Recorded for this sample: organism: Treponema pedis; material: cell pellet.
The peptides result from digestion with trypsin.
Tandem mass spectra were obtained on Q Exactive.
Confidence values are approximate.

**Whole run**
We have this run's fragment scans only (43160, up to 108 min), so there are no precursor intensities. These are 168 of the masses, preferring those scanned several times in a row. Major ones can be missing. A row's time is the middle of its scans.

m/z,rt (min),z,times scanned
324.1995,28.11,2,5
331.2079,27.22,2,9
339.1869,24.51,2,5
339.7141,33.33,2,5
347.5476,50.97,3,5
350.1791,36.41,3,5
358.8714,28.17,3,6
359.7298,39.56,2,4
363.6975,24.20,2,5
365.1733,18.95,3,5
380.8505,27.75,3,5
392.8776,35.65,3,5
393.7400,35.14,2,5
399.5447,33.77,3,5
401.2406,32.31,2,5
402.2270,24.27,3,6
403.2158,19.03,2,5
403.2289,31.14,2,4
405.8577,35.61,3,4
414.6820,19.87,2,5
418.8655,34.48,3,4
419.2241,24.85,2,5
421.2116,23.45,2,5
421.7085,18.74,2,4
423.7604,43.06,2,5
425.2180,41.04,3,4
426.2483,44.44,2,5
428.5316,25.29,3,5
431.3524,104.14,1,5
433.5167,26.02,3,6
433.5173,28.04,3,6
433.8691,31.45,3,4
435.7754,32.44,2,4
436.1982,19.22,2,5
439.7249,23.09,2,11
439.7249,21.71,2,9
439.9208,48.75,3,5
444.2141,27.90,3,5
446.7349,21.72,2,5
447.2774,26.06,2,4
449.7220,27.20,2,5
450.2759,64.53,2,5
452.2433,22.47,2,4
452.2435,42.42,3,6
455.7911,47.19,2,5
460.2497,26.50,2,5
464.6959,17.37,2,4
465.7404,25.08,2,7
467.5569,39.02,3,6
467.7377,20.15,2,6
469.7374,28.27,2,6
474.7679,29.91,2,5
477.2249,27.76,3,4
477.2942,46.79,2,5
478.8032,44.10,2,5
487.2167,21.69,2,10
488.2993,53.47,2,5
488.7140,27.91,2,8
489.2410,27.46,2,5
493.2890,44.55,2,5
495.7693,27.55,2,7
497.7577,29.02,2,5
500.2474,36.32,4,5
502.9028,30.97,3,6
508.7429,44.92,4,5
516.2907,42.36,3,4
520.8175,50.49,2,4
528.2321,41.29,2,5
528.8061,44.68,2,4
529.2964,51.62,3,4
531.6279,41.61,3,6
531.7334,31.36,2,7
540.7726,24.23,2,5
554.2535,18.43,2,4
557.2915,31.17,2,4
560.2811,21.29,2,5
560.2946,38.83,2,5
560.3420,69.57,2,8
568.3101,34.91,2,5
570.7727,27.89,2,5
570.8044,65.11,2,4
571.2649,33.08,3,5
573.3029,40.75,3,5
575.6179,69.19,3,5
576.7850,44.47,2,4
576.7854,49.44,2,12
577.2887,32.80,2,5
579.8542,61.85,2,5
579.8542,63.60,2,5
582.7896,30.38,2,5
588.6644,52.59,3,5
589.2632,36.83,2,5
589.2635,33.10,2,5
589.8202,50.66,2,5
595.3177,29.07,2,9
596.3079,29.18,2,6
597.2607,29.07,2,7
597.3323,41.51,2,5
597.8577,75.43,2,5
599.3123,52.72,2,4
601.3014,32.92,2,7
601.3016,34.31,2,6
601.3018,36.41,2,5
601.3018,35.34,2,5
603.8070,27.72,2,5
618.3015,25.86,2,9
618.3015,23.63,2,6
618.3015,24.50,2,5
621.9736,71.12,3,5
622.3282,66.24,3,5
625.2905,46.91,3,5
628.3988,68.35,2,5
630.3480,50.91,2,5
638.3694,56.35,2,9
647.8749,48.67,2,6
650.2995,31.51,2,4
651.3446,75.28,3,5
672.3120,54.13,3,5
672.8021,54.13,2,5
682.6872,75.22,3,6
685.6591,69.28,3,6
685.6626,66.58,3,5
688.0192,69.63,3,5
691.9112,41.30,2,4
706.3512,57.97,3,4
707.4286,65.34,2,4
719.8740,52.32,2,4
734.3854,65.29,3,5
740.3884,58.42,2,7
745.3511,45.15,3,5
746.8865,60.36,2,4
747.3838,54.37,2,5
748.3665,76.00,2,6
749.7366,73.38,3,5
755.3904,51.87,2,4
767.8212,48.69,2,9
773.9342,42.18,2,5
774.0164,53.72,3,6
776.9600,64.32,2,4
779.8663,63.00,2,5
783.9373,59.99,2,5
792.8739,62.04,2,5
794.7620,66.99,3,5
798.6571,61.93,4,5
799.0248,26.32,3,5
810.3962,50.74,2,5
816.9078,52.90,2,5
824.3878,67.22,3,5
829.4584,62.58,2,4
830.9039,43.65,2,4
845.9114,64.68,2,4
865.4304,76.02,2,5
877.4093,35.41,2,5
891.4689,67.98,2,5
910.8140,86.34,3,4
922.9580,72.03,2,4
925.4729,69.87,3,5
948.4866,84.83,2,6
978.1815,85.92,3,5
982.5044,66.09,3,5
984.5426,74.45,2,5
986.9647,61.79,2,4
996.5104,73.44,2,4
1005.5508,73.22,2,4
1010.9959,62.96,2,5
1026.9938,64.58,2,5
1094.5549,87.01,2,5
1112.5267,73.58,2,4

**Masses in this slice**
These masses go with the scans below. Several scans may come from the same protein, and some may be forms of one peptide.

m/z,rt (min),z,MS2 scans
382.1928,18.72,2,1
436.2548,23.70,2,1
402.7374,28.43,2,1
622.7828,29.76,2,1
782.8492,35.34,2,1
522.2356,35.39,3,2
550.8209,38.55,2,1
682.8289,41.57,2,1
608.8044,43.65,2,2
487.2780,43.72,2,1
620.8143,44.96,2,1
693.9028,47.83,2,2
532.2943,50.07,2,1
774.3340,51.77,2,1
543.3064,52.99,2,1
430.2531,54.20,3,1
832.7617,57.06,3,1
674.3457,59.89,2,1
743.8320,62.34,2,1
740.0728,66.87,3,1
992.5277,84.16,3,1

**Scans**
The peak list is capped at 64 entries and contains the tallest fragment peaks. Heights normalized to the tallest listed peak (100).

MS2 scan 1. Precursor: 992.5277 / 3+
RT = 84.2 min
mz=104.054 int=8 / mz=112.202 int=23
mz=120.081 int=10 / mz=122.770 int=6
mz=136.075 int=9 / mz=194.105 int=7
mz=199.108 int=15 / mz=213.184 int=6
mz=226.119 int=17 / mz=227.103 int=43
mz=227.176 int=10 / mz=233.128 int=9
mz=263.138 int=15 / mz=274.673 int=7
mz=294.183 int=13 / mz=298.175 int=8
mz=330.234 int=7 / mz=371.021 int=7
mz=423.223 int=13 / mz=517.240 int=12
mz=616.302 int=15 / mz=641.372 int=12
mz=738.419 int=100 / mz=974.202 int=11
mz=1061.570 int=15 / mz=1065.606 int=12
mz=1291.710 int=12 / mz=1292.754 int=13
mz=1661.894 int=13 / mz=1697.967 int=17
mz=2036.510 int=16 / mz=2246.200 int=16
Proposed sequence: unknown

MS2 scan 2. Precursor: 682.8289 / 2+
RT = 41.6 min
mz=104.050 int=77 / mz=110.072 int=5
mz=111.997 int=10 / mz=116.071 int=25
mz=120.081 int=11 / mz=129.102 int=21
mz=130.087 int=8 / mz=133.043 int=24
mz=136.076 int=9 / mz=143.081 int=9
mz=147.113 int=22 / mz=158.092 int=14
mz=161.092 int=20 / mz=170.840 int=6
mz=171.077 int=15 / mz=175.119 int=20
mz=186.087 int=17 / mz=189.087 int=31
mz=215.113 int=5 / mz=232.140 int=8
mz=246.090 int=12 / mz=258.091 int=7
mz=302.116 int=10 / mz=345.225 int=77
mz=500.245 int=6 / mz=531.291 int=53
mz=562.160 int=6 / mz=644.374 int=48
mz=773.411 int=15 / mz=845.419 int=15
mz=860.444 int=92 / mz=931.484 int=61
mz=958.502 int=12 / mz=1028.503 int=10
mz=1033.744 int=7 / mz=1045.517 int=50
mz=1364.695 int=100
Proposed sequence: STMNASEIADLGR
Conf.: secure, 99%
Close rivals: none in contention
Protein: Sporulation repeat-containing protein (TPE_1750, S6A8Q2, Treponema pedis)
Identified fragments: y1-NH3 (158.092), a2 (161.092), b2-H2O (171.077), y1 (175.119), internal NA (186.087), b2 (189.087), y2-NH3 (215.113), y2 (232.140), internal MN (246.090), b3-H2O (302.116), y3 (345.225), y5 (531.291), y6 (644.374), y7 (773.411), y8 (860.444), y9 (931.484), y10-NH3 (1028.503)

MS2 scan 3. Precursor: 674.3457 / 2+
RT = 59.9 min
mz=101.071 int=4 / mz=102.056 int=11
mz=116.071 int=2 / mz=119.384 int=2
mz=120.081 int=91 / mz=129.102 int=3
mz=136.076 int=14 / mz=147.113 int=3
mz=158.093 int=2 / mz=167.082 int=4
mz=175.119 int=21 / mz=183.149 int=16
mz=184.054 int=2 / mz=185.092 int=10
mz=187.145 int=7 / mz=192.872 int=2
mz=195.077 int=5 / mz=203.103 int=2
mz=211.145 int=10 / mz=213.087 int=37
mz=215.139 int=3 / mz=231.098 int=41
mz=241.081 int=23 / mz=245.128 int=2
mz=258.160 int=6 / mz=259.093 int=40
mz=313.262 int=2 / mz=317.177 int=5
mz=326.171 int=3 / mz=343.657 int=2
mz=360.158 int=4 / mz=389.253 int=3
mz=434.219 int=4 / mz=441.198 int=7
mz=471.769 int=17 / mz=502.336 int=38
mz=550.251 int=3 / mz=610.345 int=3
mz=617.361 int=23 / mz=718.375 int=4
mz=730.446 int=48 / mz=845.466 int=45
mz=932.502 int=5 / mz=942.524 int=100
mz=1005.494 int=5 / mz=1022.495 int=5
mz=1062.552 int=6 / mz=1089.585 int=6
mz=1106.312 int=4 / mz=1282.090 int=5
Proposed sequence: EEFPDLDLTIR
Conf.: secure, 99%
Close rivals: none in contention
Protein: RNA-binding transcriptional accessory protein (FUT82_00330, A0A0B7GXM5, Treponema phagedenis)
Identified fragments: a1 (102.056), imm. F (120.081), y1-NH3 (158.093), y1 (175.119), internal PD-CO (185.092), internal LT-CO (187.145), internal PD (213.087), internal LT (215.139), a2 (231.098), b2-H2O (241.081), internal FP (245.128), b2 (259.093), internal PDL (326.171), internal FPD (360.158), y3 (389.253), internal PDLD (441.198), y8++ (471.769), y4 (502.336), y5 (617.361), y6 (730.446), y7 (845.466), y8 (942.524), y9 (1089.585)

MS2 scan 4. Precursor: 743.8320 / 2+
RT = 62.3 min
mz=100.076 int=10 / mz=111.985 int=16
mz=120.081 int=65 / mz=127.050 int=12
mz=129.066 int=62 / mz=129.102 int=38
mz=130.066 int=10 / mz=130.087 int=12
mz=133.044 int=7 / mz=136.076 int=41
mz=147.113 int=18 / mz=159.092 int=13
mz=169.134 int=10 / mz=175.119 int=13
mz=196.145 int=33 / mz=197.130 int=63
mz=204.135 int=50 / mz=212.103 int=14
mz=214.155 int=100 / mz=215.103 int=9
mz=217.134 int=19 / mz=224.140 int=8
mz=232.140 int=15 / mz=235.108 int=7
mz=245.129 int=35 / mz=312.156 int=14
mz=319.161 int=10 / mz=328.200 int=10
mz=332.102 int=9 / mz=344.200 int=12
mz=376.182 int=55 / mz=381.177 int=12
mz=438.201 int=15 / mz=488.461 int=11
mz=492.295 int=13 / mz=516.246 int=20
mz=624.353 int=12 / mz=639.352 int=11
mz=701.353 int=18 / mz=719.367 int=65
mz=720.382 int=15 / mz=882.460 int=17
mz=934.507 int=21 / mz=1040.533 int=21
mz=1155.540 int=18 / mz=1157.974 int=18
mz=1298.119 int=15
Proposed sequence: C(cam)GNDGTGWFFLGR
Conf.: secure, 99%
Close rivals: none in contention
Protein: TPR protein (TPE_1071, S5ZLX7, Treponema pedis)
Identified fragments: imm. F (120.081), a1 (133.044), imm. W (159.092), y1 (175.119), y2 (232.140), y3-NH3 (328.200), b3 (332.102), y4 (492.295), y5 (639.352), y7 (882.460), y9 (1040.533), y10 (1155.540)

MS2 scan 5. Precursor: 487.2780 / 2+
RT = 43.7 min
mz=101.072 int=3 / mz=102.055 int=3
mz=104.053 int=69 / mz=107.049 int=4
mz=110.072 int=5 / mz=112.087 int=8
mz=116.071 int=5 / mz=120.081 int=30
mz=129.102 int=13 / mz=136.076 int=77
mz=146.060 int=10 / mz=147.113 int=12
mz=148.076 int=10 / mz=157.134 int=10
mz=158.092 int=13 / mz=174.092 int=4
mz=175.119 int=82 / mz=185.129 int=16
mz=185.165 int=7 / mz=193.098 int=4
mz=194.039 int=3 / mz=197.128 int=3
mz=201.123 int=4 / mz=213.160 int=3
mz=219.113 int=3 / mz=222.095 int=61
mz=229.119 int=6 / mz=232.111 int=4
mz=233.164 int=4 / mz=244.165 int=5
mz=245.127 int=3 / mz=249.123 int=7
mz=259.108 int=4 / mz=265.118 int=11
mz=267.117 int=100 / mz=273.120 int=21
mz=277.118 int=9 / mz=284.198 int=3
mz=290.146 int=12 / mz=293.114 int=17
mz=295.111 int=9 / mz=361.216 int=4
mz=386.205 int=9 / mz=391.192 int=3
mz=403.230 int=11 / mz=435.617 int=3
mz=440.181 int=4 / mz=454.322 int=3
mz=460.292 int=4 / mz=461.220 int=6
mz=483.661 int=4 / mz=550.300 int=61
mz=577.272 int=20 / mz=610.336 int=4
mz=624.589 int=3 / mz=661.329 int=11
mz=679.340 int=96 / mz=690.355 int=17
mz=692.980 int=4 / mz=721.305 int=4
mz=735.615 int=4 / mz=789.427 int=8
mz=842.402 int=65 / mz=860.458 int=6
Proposed sequence: IAVIWTDR
Conf.: secure, 99%
Close rivals: none in contention
Protein: Lipoprotein (TPE_1203, S5ZZI9, Treponema pedis)
Identified fragments: imm. R-NH3 (112.087), a2 (157.134), y1-NH3 (158.092), y1 (175.119), b2 (185.129), y2-NH3 (273.120), b3 (284.198), y2 (290.146), y6-H2O++ (386.205), y3 (391.192), y4 (577.272), y5 (690.355), y6 (789.427), y7 (860.458)
Probably co-isolated: MYEFLDR, 2+, precursor 487.23. Ions: b2 (295.111), y3 (403.230), y4 (550.300), y5 (679.340), y6 (842.402)

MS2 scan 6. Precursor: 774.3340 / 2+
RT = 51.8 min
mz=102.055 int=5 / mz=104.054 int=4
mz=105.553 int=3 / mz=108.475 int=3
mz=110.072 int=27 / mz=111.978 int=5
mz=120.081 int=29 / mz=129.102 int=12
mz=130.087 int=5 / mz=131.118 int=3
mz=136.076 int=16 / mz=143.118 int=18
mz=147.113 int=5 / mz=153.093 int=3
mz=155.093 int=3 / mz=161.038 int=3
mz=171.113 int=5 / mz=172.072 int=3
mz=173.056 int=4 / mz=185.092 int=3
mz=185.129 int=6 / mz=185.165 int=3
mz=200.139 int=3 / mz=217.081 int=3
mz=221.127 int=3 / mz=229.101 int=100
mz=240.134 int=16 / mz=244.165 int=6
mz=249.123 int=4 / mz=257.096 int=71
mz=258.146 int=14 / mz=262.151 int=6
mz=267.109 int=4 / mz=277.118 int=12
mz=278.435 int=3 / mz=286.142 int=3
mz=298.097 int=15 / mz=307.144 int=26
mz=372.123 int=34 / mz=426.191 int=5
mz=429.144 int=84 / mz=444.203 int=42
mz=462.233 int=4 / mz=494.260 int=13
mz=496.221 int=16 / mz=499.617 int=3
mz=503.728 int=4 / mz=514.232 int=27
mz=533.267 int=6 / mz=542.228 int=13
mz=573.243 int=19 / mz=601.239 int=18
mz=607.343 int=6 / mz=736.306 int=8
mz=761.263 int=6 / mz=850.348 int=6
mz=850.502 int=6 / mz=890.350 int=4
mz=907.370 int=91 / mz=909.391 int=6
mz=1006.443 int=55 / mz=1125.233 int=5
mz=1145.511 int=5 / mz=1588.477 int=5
Proposed sequence: C(pyrocam)IDGIVGNYEHC(cam)K
Conf.: favoured, 75%
Close rivals: none in contention
Protein: Aspartate ammonia-lyase (aspA, S6A927, Treponema pedis), if the peptide is right
Identified fragments: imm. E (102.055), imm. H (110.072), y1-H2O (129.102), y1-NH3 (130.087), imm. Y (136.076), internal GI-CO (143.118), y1 (147.113), internal GI (171.113), internal GN (172.072), internal DG (173.056), a2 (229.101), b2 (257.096), internal EH (267.109), internal IDG (286.142), internal HC(cam) (298.097), y2 (307.144), b3 (372.123), y3-H2O (426.191), b4 (429.144), y3 (444.203), y8++ (503.728), a5 (514.232), b5 (542.228), y4 (573.243), y5 (736.306), y6 (850.348), y7-NH3 (890.350), y7 (907.370), y8 (1006.443)

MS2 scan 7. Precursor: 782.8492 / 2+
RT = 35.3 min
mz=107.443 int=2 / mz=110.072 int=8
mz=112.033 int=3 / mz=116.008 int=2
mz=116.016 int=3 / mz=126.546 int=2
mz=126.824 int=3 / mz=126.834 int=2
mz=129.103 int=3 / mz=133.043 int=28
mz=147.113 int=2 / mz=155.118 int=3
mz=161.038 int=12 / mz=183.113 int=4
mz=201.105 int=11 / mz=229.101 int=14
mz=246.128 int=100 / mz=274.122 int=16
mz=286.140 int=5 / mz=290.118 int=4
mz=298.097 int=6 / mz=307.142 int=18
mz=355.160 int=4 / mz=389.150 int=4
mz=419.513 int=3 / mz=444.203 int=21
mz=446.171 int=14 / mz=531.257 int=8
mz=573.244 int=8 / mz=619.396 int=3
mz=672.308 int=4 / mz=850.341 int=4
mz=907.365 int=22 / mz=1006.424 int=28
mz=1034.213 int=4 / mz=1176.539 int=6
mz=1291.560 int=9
Proposed sequence: C(cam)IDGIVGNYEHC(cam)K
Conf.: secure, 99%
Close rivals: none in contention
Protein: Aspartate ammonia-lyase (aspA, S6A927, Treponema pedis)
Identified fragments: imm. H (110.072), y1-H2O (129.103), a1 (133.043), y1 (147.113), a2 (246.128), b2 (274.122), internal IDG (286.140), y2-NH3 (290.118), internal HC(cam) (298.097), y2 (307.142), b3 (389.150), y3 (444.203), b4 (446.171), y4 (573.244), y6 (850.341), y7 (907.365), y8 (1006.424), y10 (1176.539), y11 (1291.560)

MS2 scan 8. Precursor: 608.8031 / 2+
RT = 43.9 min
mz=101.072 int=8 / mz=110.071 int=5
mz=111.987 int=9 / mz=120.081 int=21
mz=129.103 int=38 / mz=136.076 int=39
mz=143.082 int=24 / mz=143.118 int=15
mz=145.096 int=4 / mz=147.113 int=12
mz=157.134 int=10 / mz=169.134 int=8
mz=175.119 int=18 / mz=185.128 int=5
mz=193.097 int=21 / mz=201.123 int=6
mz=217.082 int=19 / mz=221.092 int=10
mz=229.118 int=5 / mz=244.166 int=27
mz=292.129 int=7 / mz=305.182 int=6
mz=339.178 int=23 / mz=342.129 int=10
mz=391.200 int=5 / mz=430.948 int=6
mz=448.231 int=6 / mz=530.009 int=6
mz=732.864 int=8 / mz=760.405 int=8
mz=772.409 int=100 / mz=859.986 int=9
Proposed sequence: TDIDPVQWSR
Conf.: favoured, 65%
Close rivals: none in contention
Protein: Sporulation repeat-containing protein (TPE_1750, S6A8Q2, Treponema pedis), if the peptide is right
Identified fragments: imm. Q (101.072), y1 (175.119), b2 (217.082), y3 (448.231), y6 (772.409)

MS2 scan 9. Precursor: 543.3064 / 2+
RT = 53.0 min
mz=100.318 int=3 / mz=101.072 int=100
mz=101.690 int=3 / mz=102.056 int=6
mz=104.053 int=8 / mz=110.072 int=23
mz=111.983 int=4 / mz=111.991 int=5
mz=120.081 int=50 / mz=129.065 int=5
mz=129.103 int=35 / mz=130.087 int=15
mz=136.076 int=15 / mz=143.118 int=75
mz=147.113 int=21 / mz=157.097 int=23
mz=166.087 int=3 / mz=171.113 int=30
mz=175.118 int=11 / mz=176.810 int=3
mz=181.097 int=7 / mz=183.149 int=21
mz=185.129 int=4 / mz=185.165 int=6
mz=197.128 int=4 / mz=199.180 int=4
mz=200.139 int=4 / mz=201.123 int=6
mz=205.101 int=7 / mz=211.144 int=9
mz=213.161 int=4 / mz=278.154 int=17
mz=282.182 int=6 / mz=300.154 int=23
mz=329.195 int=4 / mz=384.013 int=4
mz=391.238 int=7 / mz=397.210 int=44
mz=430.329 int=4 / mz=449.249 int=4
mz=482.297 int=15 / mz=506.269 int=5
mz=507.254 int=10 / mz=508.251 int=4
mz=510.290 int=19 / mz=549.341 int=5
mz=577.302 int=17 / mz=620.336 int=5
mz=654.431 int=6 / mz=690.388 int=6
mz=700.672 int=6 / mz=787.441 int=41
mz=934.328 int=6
Proposed sequence: GLQPLADLMK
Conf.: secure, 99%
Close rivals: none in contention
Protein: RNA-binding transcriptional accessory protein (FUT82_00330, A0A0B7GXM5, Treponema phagedenis)
Identified fragments: imm. Q (101.072), imm. M (104.053), y1-H2O (129.103), y1-NH3 (130.087), a2 (143.118), y1 (147.113), b2 (171.113), y2 (278.154), internal PLA (282.182), internal LAD (300.154), y3 (391.238), internal PLAD (397.210), y8-H2O++ (449.249), y4 (506.269), internal PLADL (510.290), y5 (577.302), y6 (690.388), y7 (787.441)

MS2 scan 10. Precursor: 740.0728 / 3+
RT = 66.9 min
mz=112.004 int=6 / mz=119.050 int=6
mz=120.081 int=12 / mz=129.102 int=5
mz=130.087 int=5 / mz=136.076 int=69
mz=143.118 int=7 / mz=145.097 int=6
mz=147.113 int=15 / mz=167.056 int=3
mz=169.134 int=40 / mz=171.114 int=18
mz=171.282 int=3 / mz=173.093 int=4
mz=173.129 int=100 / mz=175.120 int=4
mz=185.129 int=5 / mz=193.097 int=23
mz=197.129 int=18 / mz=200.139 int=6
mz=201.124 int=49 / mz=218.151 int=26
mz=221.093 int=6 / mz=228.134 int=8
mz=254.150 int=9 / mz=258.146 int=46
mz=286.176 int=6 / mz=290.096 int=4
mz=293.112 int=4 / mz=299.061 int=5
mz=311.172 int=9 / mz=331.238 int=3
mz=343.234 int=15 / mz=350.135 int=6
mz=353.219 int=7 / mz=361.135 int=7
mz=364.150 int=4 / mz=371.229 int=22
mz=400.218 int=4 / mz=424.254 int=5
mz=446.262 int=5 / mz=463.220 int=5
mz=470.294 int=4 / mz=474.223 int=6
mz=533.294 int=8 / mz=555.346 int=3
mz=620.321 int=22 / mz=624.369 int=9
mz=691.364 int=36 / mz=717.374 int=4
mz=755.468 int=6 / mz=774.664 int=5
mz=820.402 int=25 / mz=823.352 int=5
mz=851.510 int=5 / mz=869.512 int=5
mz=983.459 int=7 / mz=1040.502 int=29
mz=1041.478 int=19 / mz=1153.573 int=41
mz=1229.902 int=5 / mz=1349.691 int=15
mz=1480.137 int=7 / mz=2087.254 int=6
Proposed sequence: SIGLVTALNPVIGYEASSDIAK
Conf.: secure, 99%
Close rivals: none in contention
Protein: Aspartate ammonia-lyase (aspA, S6A927, Treponema pedis)
Identified fragments: y1-H2O (129.102), y1-NH3 (130.087), imm. Y (136.076), internal IG-CO (143.118), internal TA-CO (145.097), y1 (147.113), internal PV-CO (169.134), internal IG (171.114), internal TA (173.093), a2 (173.129), internal AL (185.129), internal GY-CO (193.097), internal PV (197.129), y2-H2O (200.139), b2 (201.124), y2 (218.151), internal GY (221.093), internal LN (228.134), b3 (258.146), internal TAL (286.176), internal YE (293.112), internal NPV (311.172), y3 (331.238), a4 (343.234), internal GYE (350.135), b4-H2O (353.219), internal ASSD (361.135), internal YEA (364.150), b4 (371.229), internal TALN (400.218), internal LNPV (424.254), y4 (446.262), internal IGYE (463.220), b5 (470.294), y5 (533.294), y6 (620.321), b7-H2O (624.369), y7 (691.364), b8 (755.468), y8 (820.402), b9 (869.512), y9 (983.459), y10 (1040.502), y11 (1153.573), y13 (1349.691)

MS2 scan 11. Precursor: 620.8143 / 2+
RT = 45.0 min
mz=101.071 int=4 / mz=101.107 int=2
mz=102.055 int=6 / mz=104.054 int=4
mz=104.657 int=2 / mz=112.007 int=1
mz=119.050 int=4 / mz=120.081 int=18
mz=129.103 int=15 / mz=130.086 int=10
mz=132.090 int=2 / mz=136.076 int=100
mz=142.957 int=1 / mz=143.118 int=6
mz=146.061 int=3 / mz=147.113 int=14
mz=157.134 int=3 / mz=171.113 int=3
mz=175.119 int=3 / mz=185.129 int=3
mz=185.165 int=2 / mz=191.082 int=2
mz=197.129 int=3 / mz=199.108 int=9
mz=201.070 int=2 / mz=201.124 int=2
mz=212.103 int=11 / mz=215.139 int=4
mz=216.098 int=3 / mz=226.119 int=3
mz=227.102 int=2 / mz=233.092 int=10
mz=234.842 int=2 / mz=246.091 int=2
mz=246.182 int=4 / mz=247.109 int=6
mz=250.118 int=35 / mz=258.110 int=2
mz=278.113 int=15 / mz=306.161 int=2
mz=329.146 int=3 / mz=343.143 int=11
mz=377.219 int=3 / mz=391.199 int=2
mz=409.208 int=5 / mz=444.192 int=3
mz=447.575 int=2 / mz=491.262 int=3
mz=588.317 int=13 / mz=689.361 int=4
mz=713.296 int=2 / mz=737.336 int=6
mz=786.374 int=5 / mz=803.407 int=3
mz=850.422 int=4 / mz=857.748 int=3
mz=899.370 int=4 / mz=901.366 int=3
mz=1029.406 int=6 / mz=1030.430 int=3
Proposed sequence: NYILAEQFDK
Conf.: uncertain, 55%
Close rivals: none in contention
Protein: TPR protein (TPE_1071, S5ZLX7, Treponema pedis), if the peptide is right
Identified fragments: imm. Q (101.071), imm. K (101.107), imm. E (102.055), imm. F (120.081), y1-H2O (129.103), y1-NH3 (130.086), imm. Y (136.076), y1 (147.113), internal LA-CO (157.134), internal LA (185.129), a2 (250.118), internal EQ (258.110), b2 (278.113), internal AEQ (329.146), b3 (391.199), y3 (409.208), y6 (737.336), y7 (850.422)

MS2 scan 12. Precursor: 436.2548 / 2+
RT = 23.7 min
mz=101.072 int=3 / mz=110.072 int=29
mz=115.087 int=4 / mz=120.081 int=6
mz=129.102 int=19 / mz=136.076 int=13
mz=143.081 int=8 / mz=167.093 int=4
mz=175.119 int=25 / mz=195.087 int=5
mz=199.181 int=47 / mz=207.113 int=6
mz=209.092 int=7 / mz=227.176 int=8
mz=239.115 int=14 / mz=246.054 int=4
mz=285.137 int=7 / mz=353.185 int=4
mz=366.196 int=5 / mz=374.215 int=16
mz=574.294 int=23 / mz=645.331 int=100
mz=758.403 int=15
Proposed sequence: LLAAEAQR
Conf.: secure, 99%
Close rivals: none in contention
Protein: TPR protein (TPE_1071, S5ZLX7, Treponema pedis)
Identified fragments: imm. Q (101.072), internal AA-CO (115.087), internal AA (143.081), y1 (175.119), a2 (199.181), b2 (227.176), y3 (374.215), y5 (574.294), y6 (645.331)

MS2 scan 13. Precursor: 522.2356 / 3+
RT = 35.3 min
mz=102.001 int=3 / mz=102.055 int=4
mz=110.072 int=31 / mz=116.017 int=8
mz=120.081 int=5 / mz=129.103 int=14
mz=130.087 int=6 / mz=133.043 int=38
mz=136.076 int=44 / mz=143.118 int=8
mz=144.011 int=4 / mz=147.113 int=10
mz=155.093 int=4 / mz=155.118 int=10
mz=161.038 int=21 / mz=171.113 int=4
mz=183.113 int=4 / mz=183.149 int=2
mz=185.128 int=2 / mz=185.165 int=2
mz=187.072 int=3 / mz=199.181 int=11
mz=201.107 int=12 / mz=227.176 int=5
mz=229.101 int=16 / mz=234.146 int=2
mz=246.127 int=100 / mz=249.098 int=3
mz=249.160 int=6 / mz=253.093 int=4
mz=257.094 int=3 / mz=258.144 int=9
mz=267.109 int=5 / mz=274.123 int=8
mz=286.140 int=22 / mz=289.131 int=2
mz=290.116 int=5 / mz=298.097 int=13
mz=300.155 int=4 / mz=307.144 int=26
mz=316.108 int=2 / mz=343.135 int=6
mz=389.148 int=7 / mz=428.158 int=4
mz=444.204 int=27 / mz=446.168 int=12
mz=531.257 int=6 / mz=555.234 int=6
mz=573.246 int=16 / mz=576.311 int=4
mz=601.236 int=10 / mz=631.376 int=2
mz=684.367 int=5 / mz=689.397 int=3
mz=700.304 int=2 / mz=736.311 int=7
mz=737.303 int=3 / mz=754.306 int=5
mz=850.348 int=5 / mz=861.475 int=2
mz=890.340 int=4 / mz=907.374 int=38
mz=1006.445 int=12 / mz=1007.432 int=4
The same neutral mass as scan 7, in a different charge state and at about the same time. The peaks in common include that scan's b4, y1, y2, y3, y4, y6, y7 and y8.
Proposed sequence: C(cam)IDGIVGNYEHC(cam)K
Conf.: secure, 99%
Close rivals: none in contention
Protein: Aspartate ammonia-lyase (aspA, S6A927, Treponema pedis)
Identified fragments: imm. E (102.055), imm. H (110.072), y1-H2O (129.103), y1-NH3 (130.087), a1 (133.043), imm. Y (136.076), internal GI-CO (143.118), y1 (147.113), internal GI (171.113), a2 (246.127), internal EH-H2O (249.098), internal EH (267.109), b2 (274.123), internal IDG (286.140), y2-H2O (289.131), y2-NH3 (290.116), internal HC(cam) (298.097), y2 (307.144), b3 (389.148), b4-H2O (428.158), y3 (444.204), b4 (446.168), y4-H2O (555.234), y4 (573.246), y5 (736.311), y6 (850.348), y7-NH3 (890.340), y7 (907.374), y8 (1006.445)

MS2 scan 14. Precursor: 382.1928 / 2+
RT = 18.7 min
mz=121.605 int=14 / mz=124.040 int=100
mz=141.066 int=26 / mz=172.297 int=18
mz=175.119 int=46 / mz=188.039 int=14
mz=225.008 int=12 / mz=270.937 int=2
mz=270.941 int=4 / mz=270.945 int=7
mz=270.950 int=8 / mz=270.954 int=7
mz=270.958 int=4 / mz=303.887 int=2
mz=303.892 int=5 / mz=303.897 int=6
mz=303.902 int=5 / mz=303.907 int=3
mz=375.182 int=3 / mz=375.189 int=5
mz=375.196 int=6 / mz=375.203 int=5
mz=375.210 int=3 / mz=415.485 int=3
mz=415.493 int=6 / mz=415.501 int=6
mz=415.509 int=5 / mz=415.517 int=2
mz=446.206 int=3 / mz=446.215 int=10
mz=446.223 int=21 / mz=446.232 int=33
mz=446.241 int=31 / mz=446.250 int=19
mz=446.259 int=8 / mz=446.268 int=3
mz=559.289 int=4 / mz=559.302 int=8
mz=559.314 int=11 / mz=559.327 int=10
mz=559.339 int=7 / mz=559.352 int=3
Proposed sequence: GM(ox)LAAER
Conf.: secure, 98%
Close rivals: none in contention
Protein: RNA-binding transcriptional accessory protein (FUT82_00330, A0A0B7GXM5, Treponema phagedenis)
Identified fragments: b2-CH4SO (141.066), y1 (175.119), y3 (375.196), y4 (446.232), y5 (559.314)

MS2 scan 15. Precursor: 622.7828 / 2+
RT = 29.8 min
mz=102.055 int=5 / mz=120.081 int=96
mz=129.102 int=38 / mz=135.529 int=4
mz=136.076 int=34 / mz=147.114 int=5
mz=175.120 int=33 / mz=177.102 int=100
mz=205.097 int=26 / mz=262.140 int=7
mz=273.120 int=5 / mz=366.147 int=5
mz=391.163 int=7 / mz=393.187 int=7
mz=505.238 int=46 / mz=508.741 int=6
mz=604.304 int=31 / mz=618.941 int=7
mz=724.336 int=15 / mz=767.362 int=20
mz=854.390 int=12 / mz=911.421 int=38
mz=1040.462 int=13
Proposed sequence: GFEGSYVSQDR
Conf.: secure, 99%
Close rivals: none in contention
Protein: Sporulation repeat-containing protein (TPE_1750, S6A8Q2, Treponema pedis)
Identified fragments: imm. E (102.055), imm. F (120.081), imm. Y (136.076), y1 (175.120), a2 (177.102), b2 (205.097), y2-NH3 (273.120), b4 (391.163), y4 (505.238), y5 (604.304), y6 (767.362), y7 (854.390), y8 (911.421), y9 (1040.462)

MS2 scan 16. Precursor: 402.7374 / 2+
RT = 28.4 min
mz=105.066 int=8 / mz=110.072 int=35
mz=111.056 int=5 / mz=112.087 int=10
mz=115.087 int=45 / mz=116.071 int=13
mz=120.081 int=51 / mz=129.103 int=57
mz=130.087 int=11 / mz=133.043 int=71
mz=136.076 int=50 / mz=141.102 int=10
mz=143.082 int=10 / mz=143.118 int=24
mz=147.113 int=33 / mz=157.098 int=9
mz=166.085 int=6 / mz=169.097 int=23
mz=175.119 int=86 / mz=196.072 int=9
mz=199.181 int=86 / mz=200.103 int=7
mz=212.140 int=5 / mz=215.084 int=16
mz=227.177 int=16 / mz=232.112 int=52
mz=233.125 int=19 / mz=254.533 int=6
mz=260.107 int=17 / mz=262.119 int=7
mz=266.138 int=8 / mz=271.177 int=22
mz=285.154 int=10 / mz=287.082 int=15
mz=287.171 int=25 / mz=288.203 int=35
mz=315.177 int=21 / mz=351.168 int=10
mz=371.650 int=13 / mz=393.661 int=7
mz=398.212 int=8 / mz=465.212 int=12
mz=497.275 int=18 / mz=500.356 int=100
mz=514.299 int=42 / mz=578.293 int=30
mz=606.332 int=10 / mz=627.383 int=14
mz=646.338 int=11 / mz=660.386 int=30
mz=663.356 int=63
Proposed sequence: LLINGM(ox)K
Conf.: probable, 95%
Close rivals: none in contention
Protein: Aspartate ammonia-lyase (aspA, S6A927, Treponema pedis)
Identified fragments: y1-H2O (129.103), y1-NH3 (130.087), y1 (147.113), a2 (199.181), b2 (227.177), y3-CH4SO (287.171), y3 (351.168), y4 (465.212), y5-CH4SO (514.299), y5 (578.293), y6-CH4SO (627.383)

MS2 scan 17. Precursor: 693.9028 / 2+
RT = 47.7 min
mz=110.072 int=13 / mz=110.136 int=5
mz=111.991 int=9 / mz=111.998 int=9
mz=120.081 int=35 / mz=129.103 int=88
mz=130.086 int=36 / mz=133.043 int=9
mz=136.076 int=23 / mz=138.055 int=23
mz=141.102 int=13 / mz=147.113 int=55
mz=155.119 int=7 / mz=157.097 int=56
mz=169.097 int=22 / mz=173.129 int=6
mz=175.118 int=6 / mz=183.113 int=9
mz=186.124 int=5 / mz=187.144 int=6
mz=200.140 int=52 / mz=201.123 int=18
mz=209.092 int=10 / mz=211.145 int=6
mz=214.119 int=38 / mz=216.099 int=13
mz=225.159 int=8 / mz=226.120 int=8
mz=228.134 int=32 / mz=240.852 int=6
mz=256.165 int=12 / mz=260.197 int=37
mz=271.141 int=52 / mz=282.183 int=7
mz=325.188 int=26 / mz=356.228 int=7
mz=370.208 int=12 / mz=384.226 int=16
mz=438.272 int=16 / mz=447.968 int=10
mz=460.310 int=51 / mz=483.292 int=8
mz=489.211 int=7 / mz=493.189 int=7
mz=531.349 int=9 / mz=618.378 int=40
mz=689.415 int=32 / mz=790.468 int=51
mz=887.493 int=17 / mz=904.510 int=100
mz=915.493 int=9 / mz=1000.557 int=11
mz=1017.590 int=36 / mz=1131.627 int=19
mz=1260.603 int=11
Proposed sequence: VGVNLNTASASLLK
Conf.: secure, 99%
Close rivals: none in contention
Protein: RNA-binding transcriptional accessory protein (FUT82_00330, A0A0B7GXM5, Treponema phagedenis)
Identified fragments: a2 (129.103), y1-NH3 (130.086), y1 (147.113), b2 (157.097), internal SL-CO (173.129), internal SL-H2O (183.113), internal VN-CO (186.124), internal NL-CO (200.140), internal SL (201.123), internal VN (214.119), internal NT (216.099), internal NL (228.134), b3 (256.165), y2 (260.197), internal GVN (271.141), b4 (370.208), internal GVNL (384.226), y4 (460.310), b5 (483.292), y5 (531.349), y6 (618.378), y7 (689.415), y8 (790.468), y9-NH3 (887.493), y9 (904.510), y10-NH3 (1000.557), y10 (1017.590), y11 (1131.627)

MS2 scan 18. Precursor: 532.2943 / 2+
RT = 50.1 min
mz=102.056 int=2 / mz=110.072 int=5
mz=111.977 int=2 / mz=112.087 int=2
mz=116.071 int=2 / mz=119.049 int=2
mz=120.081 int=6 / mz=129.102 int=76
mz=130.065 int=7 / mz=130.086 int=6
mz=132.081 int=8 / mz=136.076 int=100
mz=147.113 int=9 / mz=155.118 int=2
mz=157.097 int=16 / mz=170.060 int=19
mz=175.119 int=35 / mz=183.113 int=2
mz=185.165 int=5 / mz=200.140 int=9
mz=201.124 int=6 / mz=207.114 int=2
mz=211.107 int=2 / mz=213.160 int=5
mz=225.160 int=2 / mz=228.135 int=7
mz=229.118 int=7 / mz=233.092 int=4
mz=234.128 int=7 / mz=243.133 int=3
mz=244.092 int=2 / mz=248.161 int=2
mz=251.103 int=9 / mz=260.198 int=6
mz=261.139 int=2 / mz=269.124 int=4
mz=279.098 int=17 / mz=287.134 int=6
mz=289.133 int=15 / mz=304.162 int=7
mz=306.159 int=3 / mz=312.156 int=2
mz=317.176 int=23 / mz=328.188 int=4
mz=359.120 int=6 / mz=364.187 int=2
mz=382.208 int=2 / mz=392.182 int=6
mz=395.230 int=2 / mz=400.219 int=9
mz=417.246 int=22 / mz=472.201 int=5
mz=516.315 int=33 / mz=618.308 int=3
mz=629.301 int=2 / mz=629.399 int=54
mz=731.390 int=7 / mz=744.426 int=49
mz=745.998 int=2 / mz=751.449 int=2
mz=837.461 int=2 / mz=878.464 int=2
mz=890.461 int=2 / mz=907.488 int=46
Proposed sequence: GVYDLVLER
Conf.: secure, 99%
Close rivals: none in contention
Protein: Aspartate ammonia-lyase (aspA, S6A927, Treponema pedis)
Identified fragments: imm. E (102.056), imm. R-NH3 (112.087), a2 (129.102), imm. Y (136.076), b2 (157.097), y1 (175.119), internal LV-CO (185.165), internal DL-CO (201.124), internal LV (213.160), internal DL (229.118), internal LE (243.133), internal YD-CO (251.103), internal YD (279.098), y2-NH3 (287.134), y2 (304.162), internal DLV (328.188), internal YDL (392.182), y3-NH3 (400.219), y3 (417.246), y4 (516.315), y5 (629.399), y6 (744.426), y7-NH3 (890.461), y7 (907.488)

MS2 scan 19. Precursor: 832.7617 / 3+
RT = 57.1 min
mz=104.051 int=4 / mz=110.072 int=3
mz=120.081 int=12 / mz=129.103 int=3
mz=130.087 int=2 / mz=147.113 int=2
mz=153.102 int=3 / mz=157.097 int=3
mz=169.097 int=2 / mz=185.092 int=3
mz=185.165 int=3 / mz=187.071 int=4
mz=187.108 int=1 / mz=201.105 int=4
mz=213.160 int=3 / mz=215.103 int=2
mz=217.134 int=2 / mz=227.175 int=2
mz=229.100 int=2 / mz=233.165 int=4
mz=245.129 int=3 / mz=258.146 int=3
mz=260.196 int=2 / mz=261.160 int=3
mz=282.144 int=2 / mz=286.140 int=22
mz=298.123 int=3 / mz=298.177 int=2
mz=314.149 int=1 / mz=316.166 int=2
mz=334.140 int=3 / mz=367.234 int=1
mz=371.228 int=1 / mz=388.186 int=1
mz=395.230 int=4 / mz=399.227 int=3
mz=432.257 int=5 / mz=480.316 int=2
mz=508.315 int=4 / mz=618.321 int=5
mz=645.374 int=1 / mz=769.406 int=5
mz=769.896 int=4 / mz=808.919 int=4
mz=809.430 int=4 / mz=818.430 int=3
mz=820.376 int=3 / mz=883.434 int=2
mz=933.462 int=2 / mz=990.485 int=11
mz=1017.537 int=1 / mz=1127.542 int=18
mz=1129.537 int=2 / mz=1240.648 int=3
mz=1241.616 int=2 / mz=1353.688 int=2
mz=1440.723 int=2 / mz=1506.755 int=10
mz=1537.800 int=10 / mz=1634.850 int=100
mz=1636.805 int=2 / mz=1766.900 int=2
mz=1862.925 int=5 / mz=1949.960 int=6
Proposed sequence: ADVIIFNIAATQDFNTQSVQGDK with an M+1 precursor
Conf.: uncertain, 40%
Close rivals: none in contention
Protein: S46 family peptidase (FUT82_12200, A0A0B7GRI3, Treponema phagedenis), if the peptide is right
Identified fragments: imm. F (120.081), y1-H2O (129.103), y1-NH3 (130.087), y1 (147.113), b2 (187.071), a3 (258.146), b3 (286.140), a4 (371.228), b4 (399.227), b12-NH3 (1240.648), b17 (1862.925), b18 (1949.960)

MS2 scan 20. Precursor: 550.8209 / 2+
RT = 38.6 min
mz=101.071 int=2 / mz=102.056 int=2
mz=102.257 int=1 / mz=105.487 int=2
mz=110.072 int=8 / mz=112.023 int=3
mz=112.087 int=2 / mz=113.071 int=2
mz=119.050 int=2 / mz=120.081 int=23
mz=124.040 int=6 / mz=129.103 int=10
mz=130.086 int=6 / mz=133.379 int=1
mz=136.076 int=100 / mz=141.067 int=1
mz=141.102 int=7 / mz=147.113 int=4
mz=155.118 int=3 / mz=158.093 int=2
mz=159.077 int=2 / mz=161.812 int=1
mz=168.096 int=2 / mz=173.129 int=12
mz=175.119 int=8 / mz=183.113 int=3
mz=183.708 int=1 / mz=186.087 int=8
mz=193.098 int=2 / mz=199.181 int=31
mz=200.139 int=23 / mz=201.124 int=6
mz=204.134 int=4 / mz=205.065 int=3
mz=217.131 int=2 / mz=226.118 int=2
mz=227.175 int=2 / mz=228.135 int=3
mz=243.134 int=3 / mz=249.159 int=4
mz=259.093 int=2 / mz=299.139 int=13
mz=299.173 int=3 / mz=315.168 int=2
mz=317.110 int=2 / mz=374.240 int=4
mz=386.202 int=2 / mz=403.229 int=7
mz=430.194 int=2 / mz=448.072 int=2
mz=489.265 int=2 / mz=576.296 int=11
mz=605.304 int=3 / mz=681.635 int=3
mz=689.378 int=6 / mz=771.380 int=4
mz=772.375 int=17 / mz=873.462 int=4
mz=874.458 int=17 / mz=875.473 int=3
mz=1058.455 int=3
Proposed sequence: LIGQISDNLK
Conf.: secure, 99%
Close rivals: none in contention
Protein: ABC transporter permease (TPE_0937, S5ZZ24, Treponema pedis)
Identified fragments: imm. Q (101.071), y1-H2O (129.103), y1-NH3 (130.086), y1 (147.113), a2 (199.181), b2 (227.175), y3 (374.240), y4 (489.265), y5 (576.296), y6 (689.378), y8 (874.458)

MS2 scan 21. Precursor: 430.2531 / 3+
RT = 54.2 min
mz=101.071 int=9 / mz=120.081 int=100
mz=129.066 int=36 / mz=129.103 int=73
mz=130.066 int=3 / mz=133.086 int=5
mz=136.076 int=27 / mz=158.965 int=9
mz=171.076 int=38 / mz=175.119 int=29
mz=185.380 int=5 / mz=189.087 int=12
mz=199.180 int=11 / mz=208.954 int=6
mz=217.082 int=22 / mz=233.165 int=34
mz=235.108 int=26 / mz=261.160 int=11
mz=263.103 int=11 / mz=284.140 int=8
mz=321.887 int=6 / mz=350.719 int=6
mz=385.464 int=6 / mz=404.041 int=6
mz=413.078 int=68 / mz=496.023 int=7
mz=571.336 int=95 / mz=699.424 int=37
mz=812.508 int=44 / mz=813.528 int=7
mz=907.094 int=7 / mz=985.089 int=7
Proposed sequence: TDFLIKPWLR
Conf.: secure, 99%
Close rivals: none in contention
Protein: ABC transporter permease (TPE_0937, S5ZZ24, Treponema pedis)
Identified fragments: imm. F (120.081), y1 (175.119), a2 (189.087), b2 (217.082), internal FL-CO (233.165), internal DF-CO (235.108), internal FL (261.160), internal DF (263.103), internal PW (284.140), y4 (571.336), y6 (812.508)

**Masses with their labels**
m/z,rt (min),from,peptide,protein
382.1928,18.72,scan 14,GM(ox)LAAER,RNA-binding transcriptional accessory protein (A0A0B7GXM5)
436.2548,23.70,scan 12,LLAAEAQR,TPR protein (S5ZLX7)
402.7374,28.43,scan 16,LLINGM(ox)K,aspA
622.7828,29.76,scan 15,GFEGSYVSQDR,Sporulation repeat-containing protein (S6A8Q2)
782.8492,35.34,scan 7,C(cam)IDGIVGNYEHC(cam)K,aspA
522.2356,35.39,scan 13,C(cam)IDGIVGNYEHC(cam)K,aspA
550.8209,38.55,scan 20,LIGQISDNLK,ABC transporter permease (S5ZZ24)
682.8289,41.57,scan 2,STMNASEIADLGR,Sporulation repeat-containing protein (S6A8Q2)
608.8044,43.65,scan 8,TDIDPVQWSR (uncertain),"Sporulation repeat-containing protein (S6A8Q2), if the peptide is right"
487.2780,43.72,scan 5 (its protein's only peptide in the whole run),IAVIWTDR,Lipoprotein (S5ZZI9) (rests on one peptide)
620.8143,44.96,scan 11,NYILAEQFDK (uncertain),"TPR protein (S5ZLX7), if the peptide is right"
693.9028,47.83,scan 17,VGVNLNTASASLLK,RNA-binding transcriptional accessory protein (A0A0B7GXM5)
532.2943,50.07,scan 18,GVYDLVLER,aspA
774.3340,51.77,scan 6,C(pyrocam)IDGIVGNYEHC(cam)K (uncertain),"aspA, if the peptide is right"
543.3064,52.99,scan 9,GLQPLADLMK,RNA-binding transcriptional accessory protein (A0A0B7GXM5)
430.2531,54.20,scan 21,TDFLIKPWLR,ABC transporter permease (S5ZZ24)
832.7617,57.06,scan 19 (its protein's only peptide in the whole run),ADVIIFNIAATQDFNTQSVQGDK with an M+1 precursor (only a guess),"S46 family peptidase (A0A0B7GRI3), if the peptide is right (rests on one peptide)"
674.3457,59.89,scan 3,EEFPDLDLTIR,RNA-binding transcriptional accessory protein (A0A0B7GXM5)
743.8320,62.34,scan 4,C(cam)GNDGTGWFFLGR,TPR protein (S5ZLX7)
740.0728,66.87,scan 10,SIGLVTALNPVIGYEASSDIAK,aspA
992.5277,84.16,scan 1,unknown,-

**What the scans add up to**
- Scans 2 and 15: 2 peptides of Sporulation repeat-containing protein (TPE_1750, S6A8Q2, Treponema pedis). These scans cover residues 35-47 and 273-283 of its 286 residues. Scan 8 may belong here too.
- Scans 3, 9, 14 and 17: 4 peptides of RNA-binding transcriptional accessory protein (FUT82_00330, A0A0B7GXM5, Treponema phagedenis). These scans cover residues 127-143, 432-442 and 495-508 of its 800 residues.
- Scans 4 and 12: 2 peptides of TPR protein (TPE_1071, S5ZLX7, Treponema pedis). These scans cover residues 81-93 and 304-311 of its 616 residues. Scan 11 may belong here too.
- Scans 7, 10, 13, 16 and 18: 4 peptides of Aspartate ammonia-lyase (aspA, S6A927, Treponema pedis). These scans cover residues 363-369, 375-387, 393-414 and 422-430 of its 454 residues. Scan 6 may belong here too.
- Scans 20 and 21: 2 peptides of ABC transporter permease (TPE_0937, S5ZZ24, Treponema pedis). These scans cover residues 130-139 and 254-263 of its 401 residues.